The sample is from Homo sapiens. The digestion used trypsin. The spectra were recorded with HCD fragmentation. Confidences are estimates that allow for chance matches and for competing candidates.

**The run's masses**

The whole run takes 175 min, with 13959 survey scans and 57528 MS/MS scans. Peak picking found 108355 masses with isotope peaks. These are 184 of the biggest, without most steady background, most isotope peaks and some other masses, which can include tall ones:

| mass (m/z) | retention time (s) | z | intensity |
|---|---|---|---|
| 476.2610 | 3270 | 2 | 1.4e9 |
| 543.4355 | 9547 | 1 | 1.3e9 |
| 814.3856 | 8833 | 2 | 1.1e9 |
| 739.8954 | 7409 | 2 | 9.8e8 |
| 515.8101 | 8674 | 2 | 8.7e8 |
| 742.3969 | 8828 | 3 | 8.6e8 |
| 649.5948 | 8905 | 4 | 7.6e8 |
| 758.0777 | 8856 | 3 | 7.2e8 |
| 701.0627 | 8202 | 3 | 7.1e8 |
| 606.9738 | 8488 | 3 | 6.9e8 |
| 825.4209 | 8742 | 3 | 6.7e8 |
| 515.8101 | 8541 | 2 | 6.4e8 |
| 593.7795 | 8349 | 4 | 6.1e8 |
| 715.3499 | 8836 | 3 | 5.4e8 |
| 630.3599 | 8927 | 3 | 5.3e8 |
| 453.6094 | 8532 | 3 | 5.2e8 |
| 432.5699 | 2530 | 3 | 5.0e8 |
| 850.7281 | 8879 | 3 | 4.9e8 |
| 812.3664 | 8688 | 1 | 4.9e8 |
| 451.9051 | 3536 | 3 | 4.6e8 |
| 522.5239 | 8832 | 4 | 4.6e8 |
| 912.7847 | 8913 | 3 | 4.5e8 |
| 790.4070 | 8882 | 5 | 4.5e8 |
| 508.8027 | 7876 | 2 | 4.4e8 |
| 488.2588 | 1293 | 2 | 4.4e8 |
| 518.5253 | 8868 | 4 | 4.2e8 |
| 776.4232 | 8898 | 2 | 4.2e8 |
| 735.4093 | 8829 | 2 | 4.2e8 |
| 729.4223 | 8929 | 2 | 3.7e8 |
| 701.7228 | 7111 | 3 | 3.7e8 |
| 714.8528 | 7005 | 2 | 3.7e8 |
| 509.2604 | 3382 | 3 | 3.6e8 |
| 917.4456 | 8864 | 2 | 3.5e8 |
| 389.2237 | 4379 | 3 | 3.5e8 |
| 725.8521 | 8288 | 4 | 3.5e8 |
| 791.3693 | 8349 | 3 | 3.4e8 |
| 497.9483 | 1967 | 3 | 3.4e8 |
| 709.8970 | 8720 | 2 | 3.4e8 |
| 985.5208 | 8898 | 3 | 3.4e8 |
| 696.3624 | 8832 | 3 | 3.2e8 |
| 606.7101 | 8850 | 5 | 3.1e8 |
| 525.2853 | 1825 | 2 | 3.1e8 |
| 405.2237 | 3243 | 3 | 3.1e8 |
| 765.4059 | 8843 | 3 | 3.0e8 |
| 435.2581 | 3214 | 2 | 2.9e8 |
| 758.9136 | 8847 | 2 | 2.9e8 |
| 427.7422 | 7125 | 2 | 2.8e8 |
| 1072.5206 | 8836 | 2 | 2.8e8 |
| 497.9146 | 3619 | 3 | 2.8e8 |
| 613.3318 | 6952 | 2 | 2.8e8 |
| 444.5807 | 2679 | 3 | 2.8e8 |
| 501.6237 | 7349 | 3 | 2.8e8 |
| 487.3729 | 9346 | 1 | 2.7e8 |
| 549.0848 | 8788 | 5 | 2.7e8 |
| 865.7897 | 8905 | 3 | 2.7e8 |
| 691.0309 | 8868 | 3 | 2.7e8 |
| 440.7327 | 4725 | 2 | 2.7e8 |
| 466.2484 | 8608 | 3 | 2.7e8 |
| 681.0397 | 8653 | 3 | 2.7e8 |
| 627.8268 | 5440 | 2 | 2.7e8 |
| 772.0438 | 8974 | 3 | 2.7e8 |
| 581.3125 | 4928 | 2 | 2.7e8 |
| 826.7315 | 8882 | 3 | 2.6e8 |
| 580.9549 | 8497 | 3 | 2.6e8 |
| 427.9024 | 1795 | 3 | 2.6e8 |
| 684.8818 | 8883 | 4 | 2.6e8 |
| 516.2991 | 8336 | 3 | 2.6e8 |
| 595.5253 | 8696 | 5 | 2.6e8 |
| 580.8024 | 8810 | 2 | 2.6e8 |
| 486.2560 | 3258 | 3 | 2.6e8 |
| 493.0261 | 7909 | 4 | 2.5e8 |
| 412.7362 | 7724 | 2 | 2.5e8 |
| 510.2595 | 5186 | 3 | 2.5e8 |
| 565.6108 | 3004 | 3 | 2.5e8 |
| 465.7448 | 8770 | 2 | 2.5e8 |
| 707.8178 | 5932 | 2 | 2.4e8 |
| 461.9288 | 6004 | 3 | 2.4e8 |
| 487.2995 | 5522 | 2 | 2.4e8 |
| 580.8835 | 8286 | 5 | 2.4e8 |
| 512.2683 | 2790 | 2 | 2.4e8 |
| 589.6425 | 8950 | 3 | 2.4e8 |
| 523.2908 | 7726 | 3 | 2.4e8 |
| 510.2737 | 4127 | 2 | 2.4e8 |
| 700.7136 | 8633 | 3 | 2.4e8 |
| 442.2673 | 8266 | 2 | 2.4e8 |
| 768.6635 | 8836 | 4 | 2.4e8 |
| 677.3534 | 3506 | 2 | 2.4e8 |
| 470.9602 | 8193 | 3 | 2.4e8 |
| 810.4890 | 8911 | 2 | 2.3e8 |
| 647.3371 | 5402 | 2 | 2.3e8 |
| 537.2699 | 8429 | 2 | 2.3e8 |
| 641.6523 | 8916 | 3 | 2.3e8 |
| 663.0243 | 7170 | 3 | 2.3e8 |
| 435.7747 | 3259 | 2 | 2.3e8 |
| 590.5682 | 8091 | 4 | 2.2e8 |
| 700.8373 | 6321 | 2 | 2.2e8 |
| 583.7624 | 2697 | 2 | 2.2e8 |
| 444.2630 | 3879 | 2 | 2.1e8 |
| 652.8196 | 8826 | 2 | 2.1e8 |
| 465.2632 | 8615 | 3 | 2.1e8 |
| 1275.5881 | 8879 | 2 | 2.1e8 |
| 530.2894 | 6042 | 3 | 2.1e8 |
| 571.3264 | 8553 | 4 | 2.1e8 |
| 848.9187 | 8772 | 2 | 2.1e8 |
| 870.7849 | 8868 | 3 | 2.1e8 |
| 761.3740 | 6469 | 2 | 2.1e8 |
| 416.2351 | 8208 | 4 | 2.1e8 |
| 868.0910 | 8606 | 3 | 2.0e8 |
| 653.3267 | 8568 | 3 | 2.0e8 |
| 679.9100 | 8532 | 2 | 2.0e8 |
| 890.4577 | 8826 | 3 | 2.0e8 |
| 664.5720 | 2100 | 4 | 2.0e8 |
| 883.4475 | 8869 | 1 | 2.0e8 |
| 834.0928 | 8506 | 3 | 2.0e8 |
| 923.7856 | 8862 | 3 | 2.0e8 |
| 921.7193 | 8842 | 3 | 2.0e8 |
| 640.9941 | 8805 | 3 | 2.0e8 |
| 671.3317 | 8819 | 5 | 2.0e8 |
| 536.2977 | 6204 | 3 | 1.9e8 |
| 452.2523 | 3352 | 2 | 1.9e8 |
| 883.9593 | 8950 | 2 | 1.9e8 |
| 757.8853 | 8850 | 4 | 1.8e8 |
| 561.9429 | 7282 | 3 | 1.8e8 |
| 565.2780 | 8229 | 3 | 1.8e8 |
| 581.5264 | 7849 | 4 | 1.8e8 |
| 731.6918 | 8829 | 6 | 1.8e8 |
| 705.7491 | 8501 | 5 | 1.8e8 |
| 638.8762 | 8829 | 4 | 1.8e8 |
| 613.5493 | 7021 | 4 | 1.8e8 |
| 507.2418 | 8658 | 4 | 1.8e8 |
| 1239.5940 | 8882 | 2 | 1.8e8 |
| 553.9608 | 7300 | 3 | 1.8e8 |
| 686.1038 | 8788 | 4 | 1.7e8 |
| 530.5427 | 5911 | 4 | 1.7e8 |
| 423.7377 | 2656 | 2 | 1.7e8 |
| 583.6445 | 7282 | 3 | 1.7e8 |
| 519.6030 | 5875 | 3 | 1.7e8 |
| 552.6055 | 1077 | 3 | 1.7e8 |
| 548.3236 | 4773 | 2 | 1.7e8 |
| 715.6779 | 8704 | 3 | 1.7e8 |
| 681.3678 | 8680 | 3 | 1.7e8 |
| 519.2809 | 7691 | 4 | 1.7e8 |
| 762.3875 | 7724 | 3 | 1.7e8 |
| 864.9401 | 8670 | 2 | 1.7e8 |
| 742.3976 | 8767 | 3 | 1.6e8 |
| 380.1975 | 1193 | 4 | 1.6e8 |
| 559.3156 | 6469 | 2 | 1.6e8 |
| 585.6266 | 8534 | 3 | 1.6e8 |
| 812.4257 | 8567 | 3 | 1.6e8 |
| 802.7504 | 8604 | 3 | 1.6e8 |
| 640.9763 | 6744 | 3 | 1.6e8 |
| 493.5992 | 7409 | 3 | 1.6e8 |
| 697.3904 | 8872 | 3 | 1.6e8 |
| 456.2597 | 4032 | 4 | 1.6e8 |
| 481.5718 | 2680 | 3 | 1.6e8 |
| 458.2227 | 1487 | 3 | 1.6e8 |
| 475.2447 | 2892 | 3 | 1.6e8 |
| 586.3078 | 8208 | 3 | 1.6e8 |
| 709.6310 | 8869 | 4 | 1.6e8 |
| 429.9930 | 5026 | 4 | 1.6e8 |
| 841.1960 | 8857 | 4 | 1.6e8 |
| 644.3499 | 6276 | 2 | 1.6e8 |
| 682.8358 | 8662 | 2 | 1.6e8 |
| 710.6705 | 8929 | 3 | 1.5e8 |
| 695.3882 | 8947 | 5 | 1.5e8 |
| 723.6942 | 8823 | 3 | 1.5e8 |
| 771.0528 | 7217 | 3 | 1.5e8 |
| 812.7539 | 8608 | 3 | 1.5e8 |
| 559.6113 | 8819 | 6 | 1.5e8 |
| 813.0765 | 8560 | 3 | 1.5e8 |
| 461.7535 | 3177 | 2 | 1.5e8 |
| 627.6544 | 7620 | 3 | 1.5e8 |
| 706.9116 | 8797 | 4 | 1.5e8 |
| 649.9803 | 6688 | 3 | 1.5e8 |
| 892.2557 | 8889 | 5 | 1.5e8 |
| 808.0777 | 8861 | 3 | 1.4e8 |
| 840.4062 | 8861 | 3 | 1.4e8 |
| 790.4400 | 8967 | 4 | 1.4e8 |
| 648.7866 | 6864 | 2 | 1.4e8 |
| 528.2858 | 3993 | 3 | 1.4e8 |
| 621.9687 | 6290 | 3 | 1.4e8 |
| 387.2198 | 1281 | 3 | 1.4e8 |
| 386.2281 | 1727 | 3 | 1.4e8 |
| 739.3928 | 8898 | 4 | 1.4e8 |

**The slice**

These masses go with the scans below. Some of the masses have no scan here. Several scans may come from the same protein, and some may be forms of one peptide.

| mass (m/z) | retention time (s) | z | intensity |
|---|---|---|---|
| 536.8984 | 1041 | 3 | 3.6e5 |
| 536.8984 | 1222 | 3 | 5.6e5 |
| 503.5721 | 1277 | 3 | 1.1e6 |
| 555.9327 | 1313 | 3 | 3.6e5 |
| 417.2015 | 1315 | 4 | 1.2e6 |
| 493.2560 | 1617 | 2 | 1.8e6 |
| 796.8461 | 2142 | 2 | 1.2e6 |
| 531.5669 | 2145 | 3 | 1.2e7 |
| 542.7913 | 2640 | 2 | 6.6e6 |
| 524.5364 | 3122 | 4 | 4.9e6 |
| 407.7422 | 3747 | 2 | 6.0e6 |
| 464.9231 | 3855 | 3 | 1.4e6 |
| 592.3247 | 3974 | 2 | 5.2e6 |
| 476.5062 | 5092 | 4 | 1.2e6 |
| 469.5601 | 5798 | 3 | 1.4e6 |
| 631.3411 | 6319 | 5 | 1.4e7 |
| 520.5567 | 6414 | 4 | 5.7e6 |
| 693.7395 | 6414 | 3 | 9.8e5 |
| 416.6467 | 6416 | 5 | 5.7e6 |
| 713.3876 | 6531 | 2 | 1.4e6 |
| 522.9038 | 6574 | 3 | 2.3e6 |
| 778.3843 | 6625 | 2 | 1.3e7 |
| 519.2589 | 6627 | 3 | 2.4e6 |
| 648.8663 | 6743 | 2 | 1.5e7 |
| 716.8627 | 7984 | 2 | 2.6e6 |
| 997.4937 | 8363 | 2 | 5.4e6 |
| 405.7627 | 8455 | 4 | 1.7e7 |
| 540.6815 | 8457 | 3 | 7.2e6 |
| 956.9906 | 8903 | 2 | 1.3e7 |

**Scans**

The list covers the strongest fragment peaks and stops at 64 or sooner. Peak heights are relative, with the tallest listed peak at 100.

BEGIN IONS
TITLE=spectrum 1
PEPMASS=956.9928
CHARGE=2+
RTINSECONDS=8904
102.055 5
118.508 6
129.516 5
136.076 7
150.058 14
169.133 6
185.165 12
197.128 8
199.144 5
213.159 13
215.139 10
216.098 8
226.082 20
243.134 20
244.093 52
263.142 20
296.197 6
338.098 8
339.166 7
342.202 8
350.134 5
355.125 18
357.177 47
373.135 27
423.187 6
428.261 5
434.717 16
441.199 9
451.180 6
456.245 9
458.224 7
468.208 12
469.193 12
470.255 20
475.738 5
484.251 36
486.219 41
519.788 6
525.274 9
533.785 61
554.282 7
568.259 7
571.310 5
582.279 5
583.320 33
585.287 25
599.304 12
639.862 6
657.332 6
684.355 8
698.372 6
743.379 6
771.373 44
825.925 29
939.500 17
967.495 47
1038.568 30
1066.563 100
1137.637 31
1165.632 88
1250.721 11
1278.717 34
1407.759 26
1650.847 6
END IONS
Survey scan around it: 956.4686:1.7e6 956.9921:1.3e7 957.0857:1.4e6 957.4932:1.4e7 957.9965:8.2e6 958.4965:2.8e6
Annotated peaks:
m/z 1066.56: b10
m/z 1165.63: b11
m/z 533.79: b10++
m/z 244.09: internal-EN
m/z 967.50: b9
m/z 357.18: internal-LEN
m/z 771.37: b7
m/z 486.22: internal-LENE
m/z 484.25: b9++
m/z 1278.72: b12
m/z 583.32: b11++
m/z 1137.64: a11
m/z 1038.57: a10
m/z 825.93: b15++
m/z 373.14: internal-ENE
m/z 1407.76: b13
m/z 226.08: internal-EN-H2O
m/z 243.13: internal-LE
m/z 263.14: y2
m/z 355.13: internal-ENE-H2O
m/z 939.50: a9
m/z 434.72: b8++
m/z 150.06: y1
m/z 213.16: internal-VL
m/z 185.17: internal-VL-CO
m/z 1250.72: a12
m/z 215.14: internal-LE-CO
m/z 456.25: internal-VLEN
m/z 525.27: b5-H2O
m/z 342.20: internal-VLE
m/z 216.10: internal-EN-CO
m/z 197.13: internal-PV
m/z 339.17: internal-LEN-H2O
m/z 1650.85: b15
m/z 743.38: a7
m/z 639.86: b12++
m/z 169.13: internal-PV-CO
m/z 657.33: b6
m/z 296.20: internal-PVV
m/z 428.26: b4
m/z 102.06: imm. E
m/z 199.14: internal-VV
m/z 475.74: b9-NH3++
Suggested sequence: SAIRDNNPVVVLENELM
Est. probability: 0.99
Source protein: Pyruvate dehydrogenase E1 component subunit beta, mitochondrial (PDHB, P11177)

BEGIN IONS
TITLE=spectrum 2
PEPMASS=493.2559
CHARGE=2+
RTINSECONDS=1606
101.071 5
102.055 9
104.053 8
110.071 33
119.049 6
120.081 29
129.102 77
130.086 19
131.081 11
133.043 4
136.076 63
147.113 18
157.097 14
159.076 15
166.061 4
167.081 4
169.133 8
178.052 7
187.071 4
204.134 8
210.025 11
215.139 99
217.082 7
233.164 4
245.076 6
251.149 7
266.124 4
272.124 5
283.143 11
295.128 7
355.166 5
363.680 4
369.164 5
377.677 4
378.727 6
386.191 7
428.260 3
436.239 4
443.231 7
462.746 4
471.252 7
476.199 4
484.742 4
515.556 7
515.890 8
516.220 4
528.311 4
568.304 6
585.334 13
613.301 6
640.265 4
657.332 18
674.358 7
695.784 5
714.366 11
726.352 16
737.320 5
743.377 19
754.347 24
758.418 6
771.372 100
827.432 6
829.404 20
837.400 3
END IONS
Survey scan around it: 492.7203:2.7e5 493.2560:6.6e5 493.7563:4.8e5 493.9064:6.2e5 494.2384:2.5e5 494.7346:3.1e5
Against scan 1, the neutral mass is about 927.47 Da lighter. Recurring here: that scan's b4, b6 and b7.
Annotated peaks:
m/z 771.37: b7
m/z 215.14: y2
m/z 754.35: b7-NH3
m/z 743.38: a7
m/z 657.33: b6
m/z 159.08: b2
m/z 131.08: a2
m/z 386.19: b7++
m/z 443.23: y4
m/z 827.43: y7
m/z 377.68: b7-NH3++
m/z 484.74: precursor-NH3++
m/z 428.26: b4
Suggested sequence: SAIRDNNPV
Est. probability: 0.98
Source protein: Pyruvate dehydrogenase E1 component subunit beta, mitochondrial (PDHB, P11177)

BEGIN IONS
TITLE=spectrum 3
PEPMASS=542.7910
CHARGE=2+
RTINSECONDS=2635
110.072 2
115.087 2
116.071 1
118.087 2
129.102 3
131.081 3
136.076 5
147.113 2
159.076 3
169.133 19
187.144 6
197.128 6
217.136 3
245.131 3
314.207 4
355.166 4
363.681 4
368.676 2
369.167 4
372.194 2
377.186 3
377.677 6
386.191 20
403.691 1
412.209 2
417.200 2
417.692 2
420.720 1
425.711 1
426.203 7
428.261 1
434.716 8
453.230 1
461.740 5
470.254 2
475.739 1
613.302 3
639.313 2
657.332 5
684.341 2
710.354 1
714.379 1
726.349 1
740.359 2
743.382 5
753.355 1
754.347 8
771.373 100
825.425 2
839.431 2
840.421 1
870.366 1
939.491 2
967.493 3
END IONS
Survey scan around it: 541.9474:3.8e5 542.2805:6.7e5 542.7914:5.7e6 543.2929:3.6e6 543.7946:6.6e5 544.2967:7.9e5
Against scan 2, the neutral mass is about 99.07 Da heavier. Recurring here: that scan's b2, b4, b6, b7 and b7++. Moved by the same mass: scan 2's y2 to 314.21 (y3 here).
Annotated peaks:
m/z 771.37: b7
m/z 386.19: b7++
m/z 169.13: internal-PV-CO
m/z 434.72: b8++
m/z 754.35: b7-NH3
m/z 426.20: b8-NH3++
m/z 377.68: b7-NH3++
m/z 197.13: internal-PV
m/z 657.33: b6
m/z 743.38: a7
m/z 314.21: y3
m/z 159.08: b2
m/z 131.08: a2
m/z 377.19: b7-H2O++
m/z 967.49: b9
m/z 118.09: y1
m/z 425.71: b8-H2O++
m/z 428.26: b4
m/z 475.74: b9-NH3++
Suggested sequence: SAIRDNNPVV
Est. probability: 0.99
Source protein: Pyruvate dehydrogenase E1 component subunit beta, mitochondrial (PDHB, P11177)

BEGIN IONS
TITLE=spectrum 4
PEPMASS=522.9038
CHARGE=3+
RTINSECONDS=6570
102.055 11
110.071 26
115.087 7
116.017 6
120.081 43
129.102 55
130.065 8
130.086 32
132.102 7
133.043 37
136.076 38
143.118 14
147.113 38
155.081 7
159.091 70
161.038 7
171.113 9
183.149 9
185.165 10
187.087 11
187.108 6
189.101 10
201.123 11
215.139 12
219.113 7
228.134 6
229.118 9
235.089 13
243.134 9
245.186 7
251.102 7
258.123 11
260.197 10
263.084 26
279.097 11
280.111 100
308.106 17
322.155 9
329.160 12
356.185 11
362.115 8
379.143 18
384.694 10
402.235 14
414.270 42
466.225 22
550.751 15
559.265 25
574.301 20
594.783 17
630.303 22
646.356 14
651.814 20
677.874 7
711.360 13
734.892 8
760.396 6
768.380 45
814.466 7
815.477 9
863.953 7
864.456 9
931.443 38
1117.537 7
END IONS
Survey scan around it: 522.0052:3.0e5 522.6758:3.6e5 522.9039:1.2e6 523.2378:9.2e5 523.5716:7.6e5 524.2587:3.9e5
Annotated peaks:
m/z 280.11: a2
m/z 159.09: imm. W
m/z 129.10: y1-H2O
m/z 768.38: y7
m/z 120.08: imm. F
m/z 414.27: y4
m/z 931.44: y8
m/z 147.11: y1
m/z 136.08: imm. Y
m/z 133.04: a1
m/z 130.09: y1-NH3
m/z 110.07: imm. H
m/z 559.27: y9++
m/z 466.23: y8++
m/z 630.30: y11++
m/z 574.30: y5
m/z 379.14: b3
m/z 594.78: y10++
m/z 308.11: b2
m/z 550.75: y9-NH3++
m/z 143.12: internal-GL-CO
m/z 711.36: y6
m/z 329.16: internal-AAW
m/z 356.19: y6++
m/z 258.12: internal-AW
m/z 384.69: y7++
m/z 260.20: y2
m/z 171.11: internal-GL
m/z 219.11: internal-FA
m/z 155.08: internal-PG
Suggested sequence: C[+57.0215]FAAWYGHC[+57.0215]PGLK
Est. probability: 0.99
Source protein: Pyruvate dehydrogenase E1 component subunit beta, mitochondrial (PDHB, P11177)

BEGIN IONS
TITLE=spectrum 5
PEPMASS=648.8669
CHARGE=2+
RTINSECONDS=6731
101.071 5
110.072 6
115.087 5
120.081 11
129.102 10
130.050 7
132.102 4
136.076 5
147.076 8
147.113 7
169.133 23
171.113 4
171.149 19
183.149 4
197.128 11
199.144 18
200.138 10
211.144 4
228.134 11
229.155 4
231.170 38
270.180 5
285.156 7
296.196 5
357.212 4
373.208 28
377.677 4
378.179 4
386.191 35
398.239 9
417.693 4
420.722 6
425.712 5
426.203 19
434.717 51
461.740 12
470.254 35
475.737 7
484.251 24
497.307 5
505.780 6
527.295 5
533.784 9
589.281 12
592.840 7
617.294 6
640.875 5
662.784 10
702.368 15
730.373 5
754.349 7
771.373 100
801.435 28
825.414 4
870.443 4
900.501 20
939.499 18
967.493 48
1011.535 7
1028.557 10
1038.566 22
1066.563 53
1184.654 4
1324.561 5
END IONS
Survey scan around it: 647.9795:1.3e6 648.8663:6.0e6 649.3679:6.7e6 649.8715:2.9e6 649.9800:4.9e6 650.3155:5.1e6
Against scan 3, this peptide measures about 212.15 Da heavier. The peaks in common include that scan's b7, b7++, b8++ and b9.
Annotated peaks:
m/z 771.37: b7
m/z 1066.56: b10
m/z 434.72: b8++
m/z 967.49: b9
m/z 231.17: y2
m/z 386.19: b7++
m/z 484.25: b9++
m/z 169.13: internal-PV-CO
m/z 1038.57: a10
m/z 426.20: b8-NH3++
m/z 171.15: internal-VV-CO
m/z 939.50: a9
m/z 199.14: internal-VV
m/z 197.13: internal-PV
m/z 533.78: b10++
m/z 475.74: b9-NH3++
m/z 754.35: b7-NH3
m/z 296.20: internal-PVV
m/z 425.71: b8-H2O++
m/z 377.68: b7-NH3++
m/z 132.10: y1
Suggested sequence: SAIRDNNPVVVL
Est. probability: 0.80
Runners-up: something unlisted (0.20)
Source protein: Pyruvate dehydrogenase E1 component subunit beta, mitochondrial (PDHB, P11177), if the peptide is right

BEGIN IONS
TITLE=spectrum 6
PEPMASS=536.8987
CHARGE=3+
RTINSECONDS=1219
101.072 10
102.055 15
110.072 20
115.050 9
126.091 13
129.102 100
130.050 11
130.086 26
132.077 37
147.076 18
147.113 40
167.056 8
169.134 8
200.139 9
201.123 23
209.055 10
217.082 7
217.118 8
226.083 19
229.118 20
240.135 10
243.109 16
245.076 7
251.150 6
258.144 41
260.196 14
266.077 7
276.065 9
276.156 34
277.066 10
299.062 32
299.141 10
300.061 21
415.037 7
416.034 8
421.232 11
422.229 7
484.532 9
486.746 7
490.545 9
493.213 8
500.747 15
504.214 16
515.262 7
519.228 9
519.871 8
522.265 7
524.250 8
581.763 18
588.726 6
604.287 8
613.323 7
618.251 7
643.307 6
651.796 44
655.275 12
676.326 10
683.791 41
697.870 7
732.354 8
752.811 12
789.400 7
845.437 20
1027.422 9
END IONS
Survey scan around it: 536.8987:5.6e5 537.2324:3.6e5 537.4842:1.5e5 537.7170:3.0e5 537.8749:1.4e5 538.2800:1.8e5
Annotated peaks:
m/z 129.10: y1-H2O
m/z 651.80: y11-CH4SO++
m/z 683.79: y11++
m/z 258.14: y2-H2O
m/z 147.11: y1
m/z 276.16: y2
m/z 130.09: y1-NH3
m/z 226.08: b2-NH3
m/z 581.76: y9++
m/z 243.11: b2
m/z 102.06: imm. E
m/z 101.07: imm. Q
m/z 676.33: y5
m/z 524.25: y8++
Suggested sequence: NQGM[+15.9949]DEELERDEK
Est. probability: 0.99
Source protein: Pyruvate dehydrogenase E1 component subunit beta, mitochondrial (PDHB, P11177)

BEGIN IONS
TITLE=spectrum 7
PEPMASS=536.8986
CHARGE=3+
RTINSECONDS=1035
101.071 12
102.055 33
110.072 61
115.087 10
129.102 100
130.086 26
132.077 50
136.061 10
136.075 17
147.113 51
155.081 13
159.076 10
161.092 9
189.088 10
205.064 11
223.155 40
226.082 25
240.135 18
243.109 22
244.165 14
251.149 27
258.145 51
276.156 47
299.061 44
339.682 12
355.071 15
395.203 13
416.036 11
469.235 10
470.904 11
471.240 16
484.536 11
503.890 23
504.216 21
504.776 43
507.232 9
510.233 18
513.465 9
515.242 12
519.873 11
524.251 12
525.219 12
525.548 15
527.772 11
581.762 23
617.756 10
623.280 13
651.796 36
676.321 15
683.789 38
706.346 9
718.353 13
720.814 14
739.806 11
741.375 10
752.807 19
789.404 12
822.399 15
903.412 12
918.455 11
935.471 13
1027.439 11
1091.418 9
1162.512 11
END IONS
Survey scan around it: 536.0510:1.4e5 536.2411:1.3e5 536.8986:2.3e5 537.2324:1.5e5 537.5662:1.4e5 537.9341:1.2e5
The same precursor as scan 6, but 3 min earlier. The peaks in common include that scan's b2, y1, y2, y5, y8++, y9++ and y11++.
Annotated peaks:
m/z 129.10: y1-H2O
m/z 147.11: y1
m/z 258.15: y2-H2O
m/z 276.16: y2
m/z 683.79: y11++
m/z 651.80: y11-CH4SO++
m/z 102.06: imm. E
m/z 130.09: y1-NH3
m/z 226.08: b2-NH3
m/z 581.76: y9++
m/z 243.11: b2
m/z 676.32: y5
m/z 395.20: y6++
m/z 789.40: y6
m/z 524.25: y8++
m/z 101.07: imm. Q
m/z 515.24: y8-H2O++
m/z 918.46: y7
m/z 1162.51: y9
Suggested sequence: NQGM[+15.9949]DEELERDEK
Est. probability: 0.99
Source protein: Pyruvate dehydrogenase E1 component subunit beta, mitochondrial (PDHB, P11177)

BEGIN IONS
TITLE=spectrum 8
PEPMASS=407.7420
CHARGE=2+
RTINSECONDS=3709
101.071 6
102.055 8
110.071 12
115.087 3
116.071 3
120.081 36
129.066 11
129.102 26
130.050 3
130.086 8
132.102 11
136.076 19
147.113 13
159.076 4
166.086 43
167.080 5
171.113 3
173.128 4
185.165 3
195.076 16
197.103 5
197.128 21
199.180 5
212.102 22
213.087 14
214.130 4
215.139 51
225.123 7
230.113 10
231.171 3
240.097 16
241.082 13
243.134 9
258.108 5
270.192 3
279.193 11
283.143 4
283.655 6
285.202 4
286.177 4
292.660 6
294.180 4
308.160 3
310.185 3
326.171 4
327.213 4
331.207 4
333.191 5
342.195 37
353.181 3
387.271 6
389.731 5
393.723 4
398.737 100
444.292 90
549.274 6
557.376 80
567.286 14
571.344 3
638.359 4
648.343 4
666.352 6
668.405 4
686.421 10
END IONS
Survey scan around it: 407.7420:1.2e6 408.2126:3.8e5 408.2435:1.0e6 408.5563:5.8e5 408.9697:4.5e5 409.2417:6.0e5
Annotated peaks:
m/z 398.74: precursor-H2O++
m/z 444.29: y4
m/z 557.38: y5
m/z 215.14: internal-EL-CO
m/z 342.20: b6++
m/z 240.10: b2-H2O
m/z 567.29: b5-NH3
m/z 241.08: b2-NH3
m/z 132.10: y1
m/z 279.19: y5++
m/z 686.42: y6
m/z 230.11: a2
m/z 243.13: internal-EL
m/z 102.06: imm. E
m/z 225.12: internal-EL-H2O
m/z 666.35: b6-NH3
m/z 283.66: b5-H2O++
m/z 292.66: b5++
m/z 101.07: a1
m/z 387.27: y3
m/z 258.11: b2
m/z 333.19: b6-H2O++
m/z 327.21: internal-LGR
m/z 668.41: y6-H2O
m/z 214.13: internal-GR
m/z 171.11: internal-LG
m/z 353.18: b3-H2O
m/z 231.17: y2
Suggested sequence: QELGRVI
Est. probability: 0.99
Source protein: Matrin-3 (MATR3, P43243)

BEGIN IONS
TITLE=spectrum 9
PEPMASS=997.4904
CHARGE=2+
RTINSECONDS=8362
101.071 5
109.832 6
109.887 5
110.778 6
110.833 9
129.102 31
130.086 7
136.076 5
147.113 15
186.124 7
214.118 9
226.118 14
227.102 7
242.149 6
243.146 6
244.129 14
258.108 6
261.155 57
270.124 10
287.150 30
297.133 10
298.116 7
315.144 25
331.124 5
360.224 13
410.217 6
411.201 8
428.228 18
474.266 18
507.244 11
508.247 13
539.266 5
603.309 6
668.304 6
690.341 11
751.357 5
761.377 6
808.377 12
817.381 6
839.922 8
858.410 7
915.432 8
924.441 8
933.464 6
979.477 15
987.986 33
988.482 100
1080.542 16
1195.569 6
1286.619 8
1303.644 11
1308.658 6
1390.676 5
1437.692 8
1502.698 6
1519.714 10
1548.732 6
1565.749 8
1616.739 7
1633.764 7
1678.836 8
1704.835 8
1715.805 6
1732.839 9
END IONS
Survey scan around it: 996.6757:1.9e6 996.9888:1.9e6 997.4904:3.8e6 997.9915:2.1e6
Annotated peaks: none
Suggested sequence: no confident match

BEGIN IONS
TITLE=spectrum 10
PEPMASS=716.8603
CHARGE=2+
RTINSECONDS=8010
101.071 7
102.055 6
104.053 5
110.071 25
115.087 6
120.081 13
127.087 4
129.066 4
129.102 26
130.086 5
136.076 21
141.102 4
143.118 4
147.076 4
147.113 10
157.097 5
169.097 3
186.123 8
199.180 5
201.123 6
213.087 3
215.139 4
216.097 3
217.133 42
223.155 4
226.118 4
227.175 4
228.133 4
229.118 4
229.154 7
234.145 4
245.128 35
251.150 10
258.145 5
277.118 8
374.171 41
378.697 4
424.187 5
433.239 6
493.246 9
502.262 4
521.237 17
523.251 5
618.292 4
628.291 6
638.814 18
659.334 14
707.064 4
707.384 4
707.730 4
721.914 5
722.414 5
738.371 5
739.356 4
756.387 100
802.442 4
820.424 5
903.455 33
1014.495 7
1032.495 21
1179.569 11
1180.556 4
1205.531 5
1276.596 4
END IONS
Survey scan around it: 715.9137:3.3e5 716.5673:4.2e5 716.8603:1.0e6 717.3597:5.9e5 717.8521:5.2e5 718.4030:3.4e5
Annotated peaks:
m/z 756.39: y7
m/z 217.13: internal-PF-CO
m/z 374.17: internal-PFE
m/z 245.13: internal-PF
m/z 903.46: y8
m/z 129.10: a2
m/z 1032.50: y9
m/z 638.81: y11++
m/z 521.24: internal-PFEF
m/z 659.33: y6
m/z 120.08: imm. F
m/z 1179.57: y10
m/z 147.11: y1
m/z 277.12: internal-FE
m/z 1014.50: y9-H2O
m/z 101.07: imm. Q
m/z 433.24: y4
m/z 102.06: imm. E
m/z 130.09: y1-NH3
m/z 157.10: b2
m/z 523.25: internal-PPEAQ
m/z 738.37: y7-H2O
m/z 424.19: internal-FEF
m/z 234.15: y2
m/z 739.36: y7-NH3
m/z 378.70: y7++
m/z 618.29: internal-PFEFP
m/z 216.10: internal-QS
Suggested sequence: GVPFEFPPEAQSK
Est. probability: 0.99
Source protein: Pyruvate dehydrogenase E1 component subunit beta, mitochondrial (PDHB, P11177)

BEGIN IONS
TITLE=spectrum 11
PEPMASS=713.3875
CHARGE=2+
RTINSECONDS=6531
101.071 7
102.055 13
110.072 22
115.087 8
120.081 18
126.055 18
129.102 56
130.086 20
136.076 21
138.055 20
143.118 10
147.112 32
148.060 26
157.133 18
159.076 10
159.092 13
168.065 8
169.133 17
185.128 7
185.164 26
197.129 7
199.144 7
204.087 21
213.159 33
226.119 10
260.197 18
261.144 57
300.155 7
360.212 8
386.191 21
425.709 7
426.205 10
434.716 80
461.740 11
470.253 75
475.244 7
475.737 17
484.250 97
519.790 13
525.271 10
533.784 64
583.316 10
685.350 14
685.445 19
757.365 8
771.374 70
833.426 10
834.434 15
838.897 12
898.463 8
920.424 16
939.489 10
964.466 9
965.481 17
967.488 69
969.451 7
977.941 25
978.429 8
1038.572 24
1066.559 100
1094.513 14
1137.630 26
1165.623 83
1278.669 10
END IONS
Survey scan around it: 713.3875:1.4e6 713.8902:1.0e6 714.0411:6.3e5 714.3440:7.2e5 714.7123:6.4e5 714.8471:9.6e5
Against scan 3, the neutral mass is about 341.19 Da heavier. Recurring here: that scan's b2, b7, b7++, b8++ and b9.
Annotated peaks:
m/z 1066.56: b10
m/z 484.25: b9++
m/z 1165.62: b11
m/z 434.72: b8++
m/z 771.37: b7
m/z 967.49: b9
m/z 533.78: b10++
m/z 261.14: y2
m/z 213.16: internal-VL
m/z 185.16: internal-VL-CO
m/z 1137.63: a11
m/z 148.06: y1
m/z 1038.57: a10
m/z 386.19: b7++
m/z 157.13: internal-AI-CO
m/z 169.13: internal-PV-CO
m/z 475.74: b9-NH3++
m/z 102.06: imm. E
m/z 583.32: b11++
m/z 426.21: b8-NH3++
m/z 159.08: b2
m/z 360.21: y3
m/z 197.13: internal-PV
m/z 475.24: b9-H2O++
m/z 425.71: b8-H2O++
m/z 185.13: internal-AI
m/z 199.14: internal-VV
Suggested sequence: SAIRDNNPVVVLE
Est. probability: 0.99
Source protein: Pyruvate dehydrogenase E1 component subunit beta, mitochondrial (PDHB, P11177)

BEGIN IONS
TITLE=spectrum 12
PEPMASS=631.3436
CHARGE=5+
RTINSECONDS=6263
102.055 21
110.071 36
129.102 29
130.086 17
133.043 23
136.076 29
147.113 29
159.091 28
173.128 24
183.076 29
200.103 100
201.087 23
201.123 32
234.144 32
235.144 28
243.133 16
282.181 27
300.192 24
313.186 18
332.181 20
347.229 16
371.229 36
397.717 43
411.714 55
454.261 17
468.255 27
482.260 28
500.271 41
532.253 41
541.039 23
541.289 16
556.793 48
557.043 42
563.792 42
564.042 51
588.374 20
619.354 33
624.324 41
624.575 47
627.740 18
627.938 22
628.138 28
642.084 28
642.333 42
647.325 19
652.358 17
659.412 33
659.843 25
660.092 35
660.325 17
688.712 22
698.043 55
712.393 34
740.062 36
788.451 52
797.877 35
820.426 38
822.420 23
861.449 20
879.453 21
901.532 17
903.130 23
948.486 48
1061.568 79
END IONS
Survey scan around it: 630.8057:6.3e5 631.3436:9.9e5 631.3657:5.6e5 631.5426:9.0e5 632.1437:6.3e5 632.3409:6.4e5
Annotated peaks:
m/z 1061.57: y10
m/z 411.71: b7++
m/z 698.04: b19+++
m/z 788.45: y8
m/z 371.23: internal-AVLS
m/z 110.07: imm. H
m/z 740.06: y21+++
m/z 659.41: y7
m/z 234.14: y2
m/z 129.10: y1-H2O
m/z 147.11: y1
m/z 628.14: precursor-NH3^5 13C
m/z 282.18: internal-TVV-H2O
m/z 468.26: b8++
m/z 300.19: internal-TVV
m/z 133.04: imm. C(cam)
m/z 822.42: b7
m/z 903.13: b25+++
m/z 627.94: precursor-NH3^5
m/z 102.06: imm. E
m/z 879.45: b24+++
m/z 588.37: y6
m/z 313.19: internal-AAAV
m/z 627.74: precursor-H2O^5
m/z 901.53: y9
m/z 652.36: b18+++
m/z 130.09: y1-NH3
m/z 243.13: b2
m/z 347.23: y3
Suggested sequence: IERQGTHITVVSHSRPVGHC[+57.0215]LEAAAVLSK
Est. probability: 0.90
Source protein: Pyruvate dehydrogenase E1 component subunit beta, mitochondrial (PDHB, P11177)

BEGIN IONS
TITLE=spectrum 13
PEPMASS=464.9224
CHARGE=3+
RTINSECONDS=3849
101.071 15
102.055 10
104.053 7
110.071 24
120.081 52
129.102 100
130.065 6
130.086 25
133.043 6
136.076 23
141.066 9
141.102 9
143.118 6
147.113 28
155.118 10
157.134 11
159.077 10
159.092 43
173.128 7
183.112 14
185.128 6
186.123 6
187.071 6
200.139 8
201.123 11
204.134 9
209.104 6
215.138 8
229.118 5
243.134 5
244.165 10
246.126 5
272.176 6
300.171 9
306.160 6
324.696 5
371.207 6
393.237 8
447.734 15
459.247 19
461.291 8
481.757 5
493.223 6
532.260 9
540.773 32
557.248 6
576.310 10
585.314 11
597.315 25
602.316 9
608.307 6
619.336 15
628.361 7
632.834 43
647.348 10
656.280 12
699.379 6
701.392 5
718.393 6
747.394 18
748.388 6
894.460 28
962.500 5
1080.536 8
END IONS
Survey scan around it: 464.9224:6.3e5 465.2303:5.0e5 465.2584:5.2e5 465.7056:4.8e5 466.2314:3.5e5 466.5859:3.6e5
Annotated peaks:
m/z 129.10: y1-H2O
m/z 120.08: imm. F
m/z 632.83: y10++
m/z 159.09: imm. W
m/z 540.77: y8++
m/z 147.11: y1
m/z 894.46: y7
m/z 597.32: y9++
m/z 130.09: y1-NH3
m/z 459.25: precursor-NH3+++
m/z 747.39: y6
m/z 619.34: y5
m/z 447.73: y7++
m/z 101.07: imm. Q
m/z 183.11: b2-NH3
m/z 157.13: internal-AL-CO
m/z 300.17: internal-LW
m/z 532.26: y8-NH3++
m/z 200.14: b2
m/z 1080.54: y8
m/z 628.36: b5-H2O
m/z 371.21: internal-ALW
m/z 272.18: internal-LW-CO
m/z 133.04: imm. C(cam)
m/z 185.13: internal-AL
Suggested sequence: KALWFQGRC[+57.0215]VK
Est. probability: 0.99
Source protein: Matrin-3 (MATR3, P43243)

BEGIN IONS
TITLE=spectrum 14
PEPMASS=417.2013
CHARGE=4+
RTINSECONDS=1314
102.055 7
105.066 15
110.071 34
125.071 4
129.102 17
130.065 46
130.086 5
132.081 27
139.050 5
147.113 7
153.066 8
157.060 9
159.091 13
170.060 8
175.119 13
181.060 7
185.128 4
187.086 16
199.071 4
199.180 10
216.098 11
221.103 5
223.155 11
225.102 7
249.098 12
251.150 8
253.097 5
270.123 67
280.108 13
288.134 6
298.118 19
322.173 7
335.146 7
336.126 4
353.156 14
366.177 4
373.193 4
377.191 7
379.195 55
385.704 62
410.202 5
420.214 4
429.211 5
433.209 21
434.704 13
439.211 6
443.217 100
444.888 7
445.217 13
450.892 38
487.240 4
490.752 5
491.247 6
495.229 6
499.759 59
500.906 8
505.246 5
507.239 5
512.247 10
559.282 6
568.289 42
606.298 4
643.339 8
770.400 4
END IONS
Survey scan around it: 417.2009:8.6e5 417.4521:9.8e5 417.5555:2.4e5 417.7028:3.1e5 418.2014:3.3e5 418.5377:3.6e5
Annotated peaks:
m/z 443.22: y8++
m/z 385.70: y7++
m/z 499.76: y9++
m/z 379.20: y10+++
m/z 568.29: y10++
m/z 450.89: y12+++
m/z 110.07: imm. H
m/z 298.12: b2-H2O
m/z 353.16: internal-SQH
m/z 175.12: y1
m/z 159.09: imm. W
m/z 434.70: y8-NH3++
m/z 223.16: internal-HI-CO
m/z 216.10: internal-SQ
m/z 251.15: internal-HI
m/z 335.15: internal-SQH-H2O
m/z 102.06: a1
m/z 377.19: y7-NH3++
m/z 491.25: y9-NH3++
m/z 288.13: a2
m/z 559.28: y10-H2O++
m/z 490.75: y9-H2O++
m/z 366.18: internal-HIN[+0.9840]
m/z 770.40: y7
Suggested sequence: EWSQHIN[+0.9840]GASHSRR
Est. probability: 0.90
Source protein: Matrin-3 (MATR3, P43243)

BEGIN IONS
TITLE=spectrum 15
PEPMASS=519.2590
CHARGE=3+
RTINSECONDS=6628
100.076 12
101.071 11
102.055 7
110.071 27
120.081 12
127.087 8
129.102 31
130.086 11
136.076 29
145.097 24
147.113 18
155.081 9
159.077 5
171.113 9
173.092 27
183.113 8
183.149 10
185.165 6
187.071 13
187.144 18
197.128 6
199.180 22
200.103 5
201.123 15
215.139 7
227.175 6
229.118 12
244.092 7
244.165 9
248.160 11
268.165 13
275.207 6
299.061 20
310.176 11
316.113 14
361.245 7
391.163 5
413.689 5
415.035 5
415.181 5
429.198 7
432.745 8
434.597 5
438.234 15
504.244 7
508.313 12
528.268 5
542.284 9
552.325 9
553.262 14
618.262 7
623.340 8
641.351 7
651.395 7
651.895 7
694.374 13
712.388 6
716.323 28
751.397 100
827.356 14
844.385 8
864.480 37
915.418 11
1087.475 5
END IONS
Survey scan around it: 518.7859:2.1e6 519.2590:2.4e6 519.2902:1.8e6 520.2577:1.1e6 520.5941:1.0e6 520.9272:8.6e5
Annotated peaks:
m/z 129.10: y1-H2O
m/z 136.08: imm. Y
m/z 716.32: y6
m/z 199.18: a2
m/z 147.11: y1
m/z 438.23: y4
m/z 553.26: y5
m/z 316.11: internal-GEE
m/z 827.36: y7-NH3
m/z 694.37: b7-H2O
m/z 310.18: y2
m/z 915.42: y8
m/z 101.07: imm. Q
m/z 130.09: y1-NH3
m/z 542.28: b5
m/z 623.34: b6-H2O
m/z 844.39: y7
m/z 102.06: imm. E
m/z 641.35: b6
m/z 429.20: internal-LGEE
m/z 244.09: internal-DGA
m/z 712.39: b7
m/z 227.18: b2
m/z 415.18: internal-GEEV
m/z 413.69: y7-H2O++
Suggested sequence: LLGEEVAQYDGAYK
Est. probability: 0.99
Source protein: Pyruvate dehydrogenase E1 component subunit beta, mitochondrial (PDHB, P11177)

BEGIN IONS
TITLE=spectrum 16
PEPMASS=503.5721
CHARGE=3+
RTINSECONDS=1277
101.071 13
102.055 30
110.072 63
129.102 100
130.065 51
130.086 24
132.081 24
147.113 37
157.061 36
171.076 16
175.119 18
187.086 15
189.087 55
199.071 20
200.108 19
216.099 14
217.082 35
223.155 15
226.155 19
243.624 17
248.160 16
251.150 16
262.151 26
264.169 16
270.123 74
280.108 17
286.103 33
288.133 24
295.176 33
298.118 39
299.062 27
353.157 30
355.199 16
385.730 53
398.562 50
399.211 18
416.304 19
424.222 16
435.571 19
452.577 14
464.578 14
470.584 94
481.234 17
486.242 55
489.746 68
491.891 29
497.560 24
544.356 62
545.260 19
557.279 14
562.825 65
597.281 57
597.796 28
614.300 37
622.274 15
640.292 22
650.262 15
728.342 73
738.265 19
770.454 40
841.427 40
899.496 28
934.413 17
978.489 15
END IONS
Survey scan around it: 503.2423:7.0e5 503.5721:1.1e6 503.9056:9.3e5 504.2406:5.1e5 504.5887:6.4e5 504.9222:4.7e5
Annotated peaks:
m/z 728.34: y7
m/z 489.75: y9++
m/z 110.07: imm. H
m/z 486.24: y4
m/z 841.43: y8
m/z 298.12: b2-H2O
m/z 614.30: y6
m/z 102.06: a1
m/z 353.16: internal-SQH
m/z 262.15: y2
m/z 288.13: a2
m/z 200.11: y3++
m/z 545.26: y10-NH3++
m/z 175.12: y1
m/z 399.21: y3
m/z 481.23: y9-NH3++
m/z 243.62: y4++
m/z 934.41: b8-H2O
m/z 978.49: y9
m/z 650.26: b5-H2O
m/z 557.28: y5
m/z 216.10: internal-GAS
m/z 101.07: imm. Q
Suggested sequence: EWSQHINGASHSR
Est. probability: 0.99
Source protein: Matrin-3 (MATR3, P43243)

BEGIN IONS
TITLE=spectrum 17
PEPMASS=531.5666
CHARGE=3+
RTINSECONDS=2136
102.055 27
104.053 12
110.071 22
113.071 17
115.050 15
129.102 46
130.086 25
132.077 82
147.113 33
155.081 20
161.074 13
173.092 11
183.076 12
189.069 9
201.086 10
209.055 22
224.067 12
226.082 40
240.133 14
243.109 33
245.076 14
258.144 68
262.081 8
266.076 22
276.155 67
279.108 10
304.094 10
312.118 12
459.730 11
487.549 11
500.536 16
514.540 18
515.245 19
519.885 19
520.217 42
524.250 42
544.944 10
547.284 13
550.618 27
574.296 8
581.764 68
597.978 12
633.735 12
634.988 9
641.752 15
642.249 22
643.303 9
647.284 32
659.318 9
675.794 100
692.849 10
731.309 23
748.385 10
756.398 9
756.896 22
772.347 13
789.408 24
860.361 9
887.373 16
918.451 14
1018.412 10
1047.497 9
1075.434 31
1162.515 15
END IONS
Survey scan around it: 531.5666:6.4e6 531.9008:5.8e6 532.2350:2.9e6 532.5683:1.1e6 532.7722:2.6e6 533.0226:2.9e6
Compared with scan 7, this peptide measures about 16.00 Da lighter. Recurring here: scan 7's b2, y1, y2, y6, y7, y8++, y9 and y9++. Shifted by that mass, divided by the ion's charge: that scan's y11++ to 675.79.
Annotated peaks:
m/z 675.79: y11++
m/z 258.14: y2-H2O
m/z 581.76: y9++
m/z 276.16: y2
m/z 129.10: y1-H2O
m/z 524.25: y8++
m/z 226.08: b2-NH3
m/z 147.11: y1
m/z 243.11: b2
m/z 647.28: y10++
m/z 102.06: imm. E
m/z 130.09: y1-NH3
m/z 789.41: y6
m/z 731.31: y12-NH3++
m/z 515.25: y8-H2O++
m/z 1162.52: y9
m/z 918.45: y7
m/z 245.08: internal-DE
m/z 547.28: y4
m/z 161.07: internal-GM-CO
m/z 104.05: imm. M
m/z 459.73: y7++
m/z 304.09: internal-GMD
m/z 189.07: internal-GM
m/z 1047.50: y8
Suggested sequence: NQGMDEELERDEK
Est. probability: 0.99
Source protein: Pyruvate dehydrogenase E1 component subunit beta, mitochondrial (PDHB, P11177)

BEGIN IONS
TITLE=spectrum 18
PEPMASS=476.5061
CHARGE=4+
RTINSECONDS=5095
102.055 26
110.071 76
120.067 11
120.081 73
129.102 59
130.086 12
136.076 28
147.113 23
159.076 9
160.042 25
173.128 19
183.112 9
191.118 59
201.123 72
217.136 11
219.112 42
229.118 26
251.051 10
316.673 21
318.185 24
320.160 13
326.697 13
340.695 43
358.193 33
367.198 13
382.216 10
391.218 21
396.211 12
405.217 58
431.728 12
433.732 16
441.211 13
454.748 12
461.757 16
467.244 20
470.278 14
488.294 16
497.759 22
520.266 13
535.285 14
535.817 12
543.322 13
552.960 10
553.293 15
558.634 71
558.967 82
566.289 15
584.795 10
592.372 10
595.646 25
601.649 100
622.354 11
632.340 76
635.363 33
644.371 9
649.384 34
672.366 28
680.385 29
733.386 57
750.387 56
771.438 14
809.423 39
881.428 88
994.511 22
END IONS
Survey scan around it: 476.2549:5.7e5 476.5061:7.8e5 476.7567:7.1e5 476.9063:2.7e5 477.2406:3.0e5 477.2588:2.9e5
Annotated peaks:
m/z 601.65: y15+++
m/z 881.43: y7
m/z 558.97: y14+++ 13C
m/z 110.07: imm. H
m/z 120.08: imm. F
m/z 201.12: a2
m/z 558.63: y14+++
m/z 129.10: y1-H2O
m/z 750.39: y6
m/z 635.36: y5
m/z 672.37: b6
m/z 102.06: imm. E
m/z 229.12: b2
m/z 318.19: y5++
m/z 147.11: y1
m/z 497.76: y8++
m/z 994.51: y8
m/z 488.29: y4
m/z 566.29: y9++
m/z 771.44: b7
m/z 130.09: y1-NH3
m/z 454.75: b8++
m/z 644.37: a6
Suggested sequence: VETSRVVHIMDFQRGK selected as M+1
Est. probability: 0.99
Source protein: Matrin-3 (MATR3, P43243)

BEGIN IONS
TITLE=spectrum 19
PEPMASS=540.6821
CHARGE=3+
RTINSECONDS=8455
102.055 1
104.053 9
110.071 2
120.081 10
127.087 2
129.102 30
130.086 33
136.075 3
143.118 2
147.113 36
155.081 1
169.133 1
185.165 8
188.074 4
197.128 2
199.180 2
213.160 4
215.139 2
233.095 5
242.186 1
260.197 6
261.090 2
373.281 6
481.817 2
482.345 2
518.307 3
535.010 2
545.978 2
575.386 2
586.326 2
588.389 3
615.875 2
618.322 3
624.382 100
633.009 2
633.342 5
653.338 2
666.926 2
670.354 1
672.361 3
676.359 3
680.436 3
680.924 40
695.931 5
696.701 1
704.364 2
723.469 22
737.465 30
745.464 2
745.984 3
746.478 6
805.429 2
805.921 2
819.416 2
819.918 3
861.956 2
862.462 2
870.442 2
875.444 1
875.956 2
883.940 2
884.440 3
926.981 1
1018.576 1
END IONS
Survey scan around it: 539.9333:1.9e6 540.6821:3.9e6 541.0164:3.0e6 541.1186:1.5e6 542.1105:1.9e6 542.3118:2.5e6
Annotated peaks:
m/z 624.38: b11++
m/z 680.92: b12++
m/z 147.11: y1
m/z 130.09: y1-NH3
m/z 129.10: y1-H2O
m/z 737.47: b13++
m/z 185.17: a2
m/z 260.20: y2
m/z 373.28: y3
m/z 695.93: y12-NH3++
m/z 213.16: b2
m/z 615.88: b11-NH3++
m/z 535.01: precursor-NH3+++
m/z 481.82: b8++
m/z 482.35: b4
m/z 745.46: y13-NH3++
m/z 653.34: internal-PNRGID
m/z 242.19: y2-H2O
Suggested sequence: LVLRIPNRGIDLLK
Est. probability: 0.90
Source protein: Matrin-3 (MATR3, P43243)

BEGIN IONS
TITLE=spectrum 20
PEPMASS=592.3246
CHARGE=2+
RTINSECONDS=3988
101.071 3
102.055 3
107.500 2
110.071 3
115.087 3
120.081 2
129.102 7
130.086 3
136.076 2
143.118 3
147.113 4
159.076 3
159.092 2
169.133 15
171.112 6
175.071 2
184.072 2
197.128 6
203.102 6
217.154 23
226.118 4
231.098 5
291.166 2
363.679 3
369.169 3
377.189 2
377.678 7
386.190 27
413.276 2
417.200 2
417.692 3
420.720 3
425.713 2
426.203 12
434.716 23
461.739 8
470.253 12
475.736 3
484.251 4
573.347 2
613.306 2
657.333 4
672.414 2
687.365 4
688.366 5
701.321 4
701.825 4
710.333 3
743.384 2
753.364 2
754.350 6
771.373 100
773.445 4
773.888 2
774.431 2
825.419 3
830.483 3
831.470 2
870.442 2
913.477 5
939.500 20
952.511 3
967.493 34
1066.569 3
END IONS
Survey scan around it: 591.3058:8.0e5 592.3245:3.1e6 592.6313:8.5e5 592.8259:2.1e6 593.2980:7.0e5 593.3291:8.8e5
Against scan 3, the neutral mass is about 99.07 Da heavier. Recurring here: scan 3's b2, b6, b7, b7++, b8++ and b9. Shifted by that mass: that scan's y1 to 217.15 (y2 here), y3 to 413.28 (y4 here).
Annotated peaks:
m/z 771.37: b7
m/z 967.49: b9
m/z 386.19: b7++
m/z 434.72: b8++
m/z 217.15: y2
m/z 939.50: a9
m/z 169.13: internal-PV-CO
m/z 426.20: b8-NH3++
m/z 377.68: b7-NH3++
m/z 754.35: b7-NH3
m/z 197.13: internal-PV
m/z 484.25: b9++
m/z 657.33: b6
m/z 159.08: b2
m/z 1066.57: b10
m/z 475.74: b9-NH3++
m/z 425.71: b8-H2O++
m/z 753.36: b7-H2O
m/z 743.38: a7
m/z 377.19: b7-H2O++
m/z 413.28: y4
Suggested sequence: SAIRDNNPVVV
Est. probability: 0.99
Source protein: Pyruvate dehydrogenase E1 component subunit beta, mitochondrial (PDHB, P11177)

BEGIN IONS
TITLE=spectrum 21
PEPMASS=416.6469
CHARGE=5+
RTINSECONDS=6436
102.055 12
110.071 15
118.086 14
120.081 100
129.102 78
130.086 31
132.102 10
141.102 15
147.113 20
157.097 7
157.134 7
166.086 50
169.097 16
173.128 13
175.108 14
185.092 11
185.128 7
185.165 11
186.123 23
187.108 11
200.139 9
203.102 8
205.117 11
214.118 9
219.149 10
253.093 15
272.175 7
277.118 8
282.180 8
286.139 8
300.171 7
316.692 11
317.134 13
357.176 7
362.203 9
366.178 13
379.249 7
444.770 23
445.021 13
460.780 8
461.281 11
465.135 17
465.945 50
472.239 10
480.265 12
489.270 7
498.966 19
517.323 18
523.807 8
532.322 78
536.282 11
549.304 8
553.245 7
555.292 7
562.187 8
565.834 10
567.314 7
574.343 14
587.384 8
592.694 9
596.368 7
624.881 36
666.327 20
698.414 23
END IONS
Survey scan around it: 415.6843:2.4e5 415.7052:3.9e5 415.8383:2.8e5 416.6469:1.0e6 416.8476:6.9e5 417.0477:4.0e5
Annotated peaks:
m/z 120.08: imm. F
m/z 129.10: y1-H2O
m/z 532.32: y9++
m/z 465.95: y12+++
m/z 624.88: y11++
m/z 130.09: y1-NH3
m/z 698.41: y12++
m/z 186.12: internal-GK
m/z 147.11: y1
m/z 498.97: y13+++
m/z 169.10: internal-PA
m/z 141.10: internal-PA-CO
m/z 110.07: imm. H
m/z 175.11: a2
m/z 185.09: b2-H2O
m/z 472.24: b5
m/z 362.20: y3
m/z 592.69: y16+++
m/z 286.14: b3-H2O
m/z 523.81: y9-NH3++
m/z 203.10: b2
m/z 282.18: internal-PAL
m/z 567.31: b6-H2O
m/z 185.13: internal-AL
m/z 157.13: internal-AL-CO
m/z 596.37: y10++
Suggested sequence: TTTPALVFGKPVRVHLSQK
Est. probability: 0.99
Source protein: Matrin-3 (MATR3, P43243)

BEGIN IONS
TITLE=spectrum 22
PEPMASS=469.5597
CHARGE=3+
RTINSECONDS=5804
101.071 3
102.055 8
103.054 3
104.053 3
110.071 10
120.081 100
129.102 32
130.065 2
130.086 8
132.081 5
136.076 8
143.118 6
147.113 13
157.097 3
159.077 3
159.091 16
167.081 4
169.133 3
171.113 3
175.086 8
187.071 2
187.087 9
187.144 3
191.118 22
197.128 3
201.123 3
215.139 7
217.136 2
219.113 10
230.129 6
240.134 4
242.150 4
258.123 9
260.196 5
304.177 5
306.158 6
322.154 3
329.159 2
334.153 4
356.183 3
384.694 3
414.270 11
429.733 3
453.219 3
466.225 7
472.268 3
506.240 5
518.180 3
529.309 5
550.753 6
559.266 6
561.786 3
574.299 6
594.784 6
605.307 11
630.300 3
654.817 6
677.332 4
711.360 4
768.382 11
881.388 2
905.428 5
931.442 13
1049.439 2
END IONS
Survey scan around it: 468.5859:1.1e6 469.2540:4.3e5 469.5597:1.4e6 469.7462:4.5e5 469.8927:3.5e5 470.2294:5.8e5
Against scan 4, the neutral mass is about 160.03 Da lighter. Recurring here: scan 4's y6++, y7, y7++, y8, y8++, y9++, y10++ and y11++. Moved by the same mass: that scan's b3 to 219.11 (b2 here).
Annotated peaks:
m/z 120.08: imm. F
m/z 129.10: y1-H2O
m/z 191.12: a2
m/z 159.09: imm. W
m/z 931.44: y8
m/z 147.11: y1
m/z 414.27: y4
m/z 768.38: y7
m/z 219.11: b2
m/z 110.07: imm. H
m/z 258.12: internal-AW
m/z 136.08: imm. Y
m/z 130.09: y1-NH3
m/z 466.23: y8++
m/z 230.13: internal-AW-CO
m/z 559.27: y9++
m/z 574.30: y5
m/z 594.78: y10++
m/z 143.12: internal-GL-CO
m/z 550.75: y9-NH3++
m/z 260.20: y2
m/z 711.36: y6
m/z 630.30: y11++
m/z 356.18: y6++
m/z 518.18: internal-YGHC[+57.0215]
m/z 384.69: y7++
m/z 171.11: internal-GL
m/z 329.16: internal-AAW
Suggested sequence: FAAWYGHC[+57.0215]PGLK
Est. probability: 0.99
Source protein: Pyruvate dehydrogenase E1 component subunit beta, mitochondrial (PDHB, P11177)

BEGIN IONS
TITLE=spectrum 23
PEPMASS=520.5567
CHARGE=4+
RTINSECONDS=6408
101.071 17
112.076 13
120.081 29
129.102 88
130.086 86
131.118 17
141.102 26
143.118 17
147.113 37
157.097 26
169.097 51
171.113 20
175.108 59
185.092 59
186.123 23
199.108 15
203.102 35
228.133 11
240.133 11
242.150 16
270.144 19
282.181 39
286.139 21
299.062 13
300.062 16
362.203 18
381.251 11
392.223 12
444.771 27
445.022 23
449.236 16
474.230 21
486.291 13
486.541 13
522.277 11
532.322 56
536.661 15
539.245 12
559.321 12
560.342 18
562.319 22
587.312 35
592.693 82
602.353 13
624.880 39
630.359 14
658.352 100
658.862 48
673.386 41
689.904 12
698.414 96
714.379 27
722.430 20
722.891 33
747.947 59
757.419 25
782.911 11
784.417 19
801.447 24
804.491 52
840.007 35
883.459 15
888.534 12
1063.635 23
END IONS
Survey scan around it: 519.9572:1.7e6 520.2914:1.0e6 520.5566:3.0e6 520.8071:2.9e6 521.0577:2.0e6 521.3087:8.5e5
The same neutral mass as scan 21, in a different charge state and at about the same time. Recurring here: that scan's b2, y1, y3, y9++, y11++, y12++ and y16+++.
Annotated peaks:
m/z 698.41: y12++
m/z 129.10: y1-H2O
m/z 130.09: y1-NH3
m/z 592.69: y16+++
m/z 747.95: y13++
m/z 185.09: b2-H2O
m/z 175.11: a2
m/z 532.32: y9++
m/z 804.49: y14++
m/z 169.10: internal-PA
m/z 624.88: y11++
m/z 282.18: internal-PAL
m/z 147.11: y1
m/z 203.10: b2
m/z 840.01: y15++
m/z 120.08: imm. F
m/z 444.77: y16++++
m/z 141.10: internal-PA-CO
m/z 445.02: y16++++ 13C
m/z 186.12: internal-GK
m/z 1063.64: y9
m/z 286.14: b3-H2O
m/z 171.11: internal-TP-CO
m/z 270.14: internal-TPA
m/z 560.34: y15+++
m/z 362.20: y3
m/z 101.07: imm. Q
m/z 536.66: y14+++
m/z 199.11: internal-TP
m/z 602.35: b17+++
m/z 689.90: y12-NH3++
m/z 888.53: y16++
m/z 381.25: internal-PALV
Suggested sequence: TTTPALVFGKPVRVHLSQK
Est. probability: 0.99
Source protein: Matrin-3 (MATR3, P43243)

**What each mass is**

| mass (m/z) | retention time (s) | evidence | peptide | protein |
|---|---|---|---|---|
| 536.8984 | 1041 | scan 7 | NQGM[+15.9949]DEELERDEK | PDHB |
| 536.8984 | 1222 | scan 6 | NQGM[+15.9949]DEELERDEK | PDHB |
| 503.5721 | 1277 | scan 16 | EWSQHINGASHSR | MATR3 |
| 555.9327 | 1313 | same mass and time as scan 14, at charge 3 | EWSQHIN[+0.9840]GASHSRR | MATR3 |
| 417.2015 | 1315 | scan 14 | EWSQHIN[+0.9840]GASHSRR | MATR3 |
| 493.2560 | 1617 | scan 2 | SAIRDNNPV | PDHB |
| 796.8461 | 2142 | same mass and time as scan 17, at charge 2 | NQGMDEELERDEK | PDHB |
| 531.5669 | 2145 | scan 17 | NQGMDEELERDEK | PDHB |
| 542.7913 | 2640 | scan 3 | SAIRDNNPVV | PDHB |
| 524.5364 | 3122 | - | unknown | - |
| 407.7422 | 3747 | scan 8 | QELGRVI | MATR3 |
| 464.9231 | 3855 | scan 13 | KALWFQGRC[+57.0215]VK | MATR3 |
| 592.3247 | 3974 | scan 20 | SAIRDNNPVVV | PDHB |
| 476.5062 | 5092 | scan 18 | VETSRVVHIMDFQRGK selected as M+1 | MATR3 |
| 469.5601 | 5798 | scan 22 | FAAWYGHC[+57.0215]PGLK | PDHB |
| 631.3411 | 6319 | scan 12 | IERQGTHITVVSHSRPVGHC[+57.0215]LEAAAVLSK | PDHB |
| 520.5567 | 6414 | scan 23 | TTTPALVFGKPVRVHLSQK | MATR3 |
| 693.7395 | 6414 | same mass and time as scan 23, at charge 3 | TTTPALVFGKPVRVHLSQK | MATR3 |
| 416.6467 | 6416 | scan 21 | TTTPALVFGKPVRVHLSQK | MATR3 |
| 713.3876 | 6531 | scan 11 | SAIRDNNPVVVLE | PDHB |
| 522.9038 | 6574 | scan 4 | C[+57.0215]FAAWYGHC[+57.0215]PGLK | PDHB |
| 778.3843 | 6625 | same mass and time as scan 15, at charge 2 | LLGEEVAQYDGAYK | PDHB |
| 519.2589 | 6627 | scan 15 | LLGEEVAQYDGAYK | PDHB |
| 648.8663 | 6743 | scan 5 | SAIRDNNPVVVL (uncertain) | PDHB, if the peptide is right |
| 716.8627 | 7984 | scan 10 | GVPFEFPPEAQSK | PDHB |
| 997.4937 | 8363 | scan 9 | unknown | - |
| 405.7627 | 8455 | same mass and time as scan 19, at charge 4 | LVLRIPNRGIDLLK | MATR3 |
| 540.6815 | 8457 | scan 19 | LVLRIPNRGIDLLK | MATR3 |
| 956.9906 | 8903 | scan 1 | SAIRDNNPVVVLENELM | PDHB |

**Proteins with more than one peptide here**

- Scans 1, 2, 3, 4, 6, 7, 10, 11, 12, 15, 17, 20 and 22: 11 peptides of Pyruvate dehydrogenase E1 component subunit beta, mitochondrial (PDHB, P11177). These scans cover residues 40-52, 55-68, 161-173, 189-205, 207-219 and 230-258 of its 359 residues. Scan 5 may belong here too.
- Scans 8, 13, 14, 16, 18, 19, 21 and 23: 7 peptides of Matrin-3 (MATR3, P43243). These scans cover residues 305-318, 394-409, 455-473, 492-498, 555-565 and 575-588 of its 847 residues.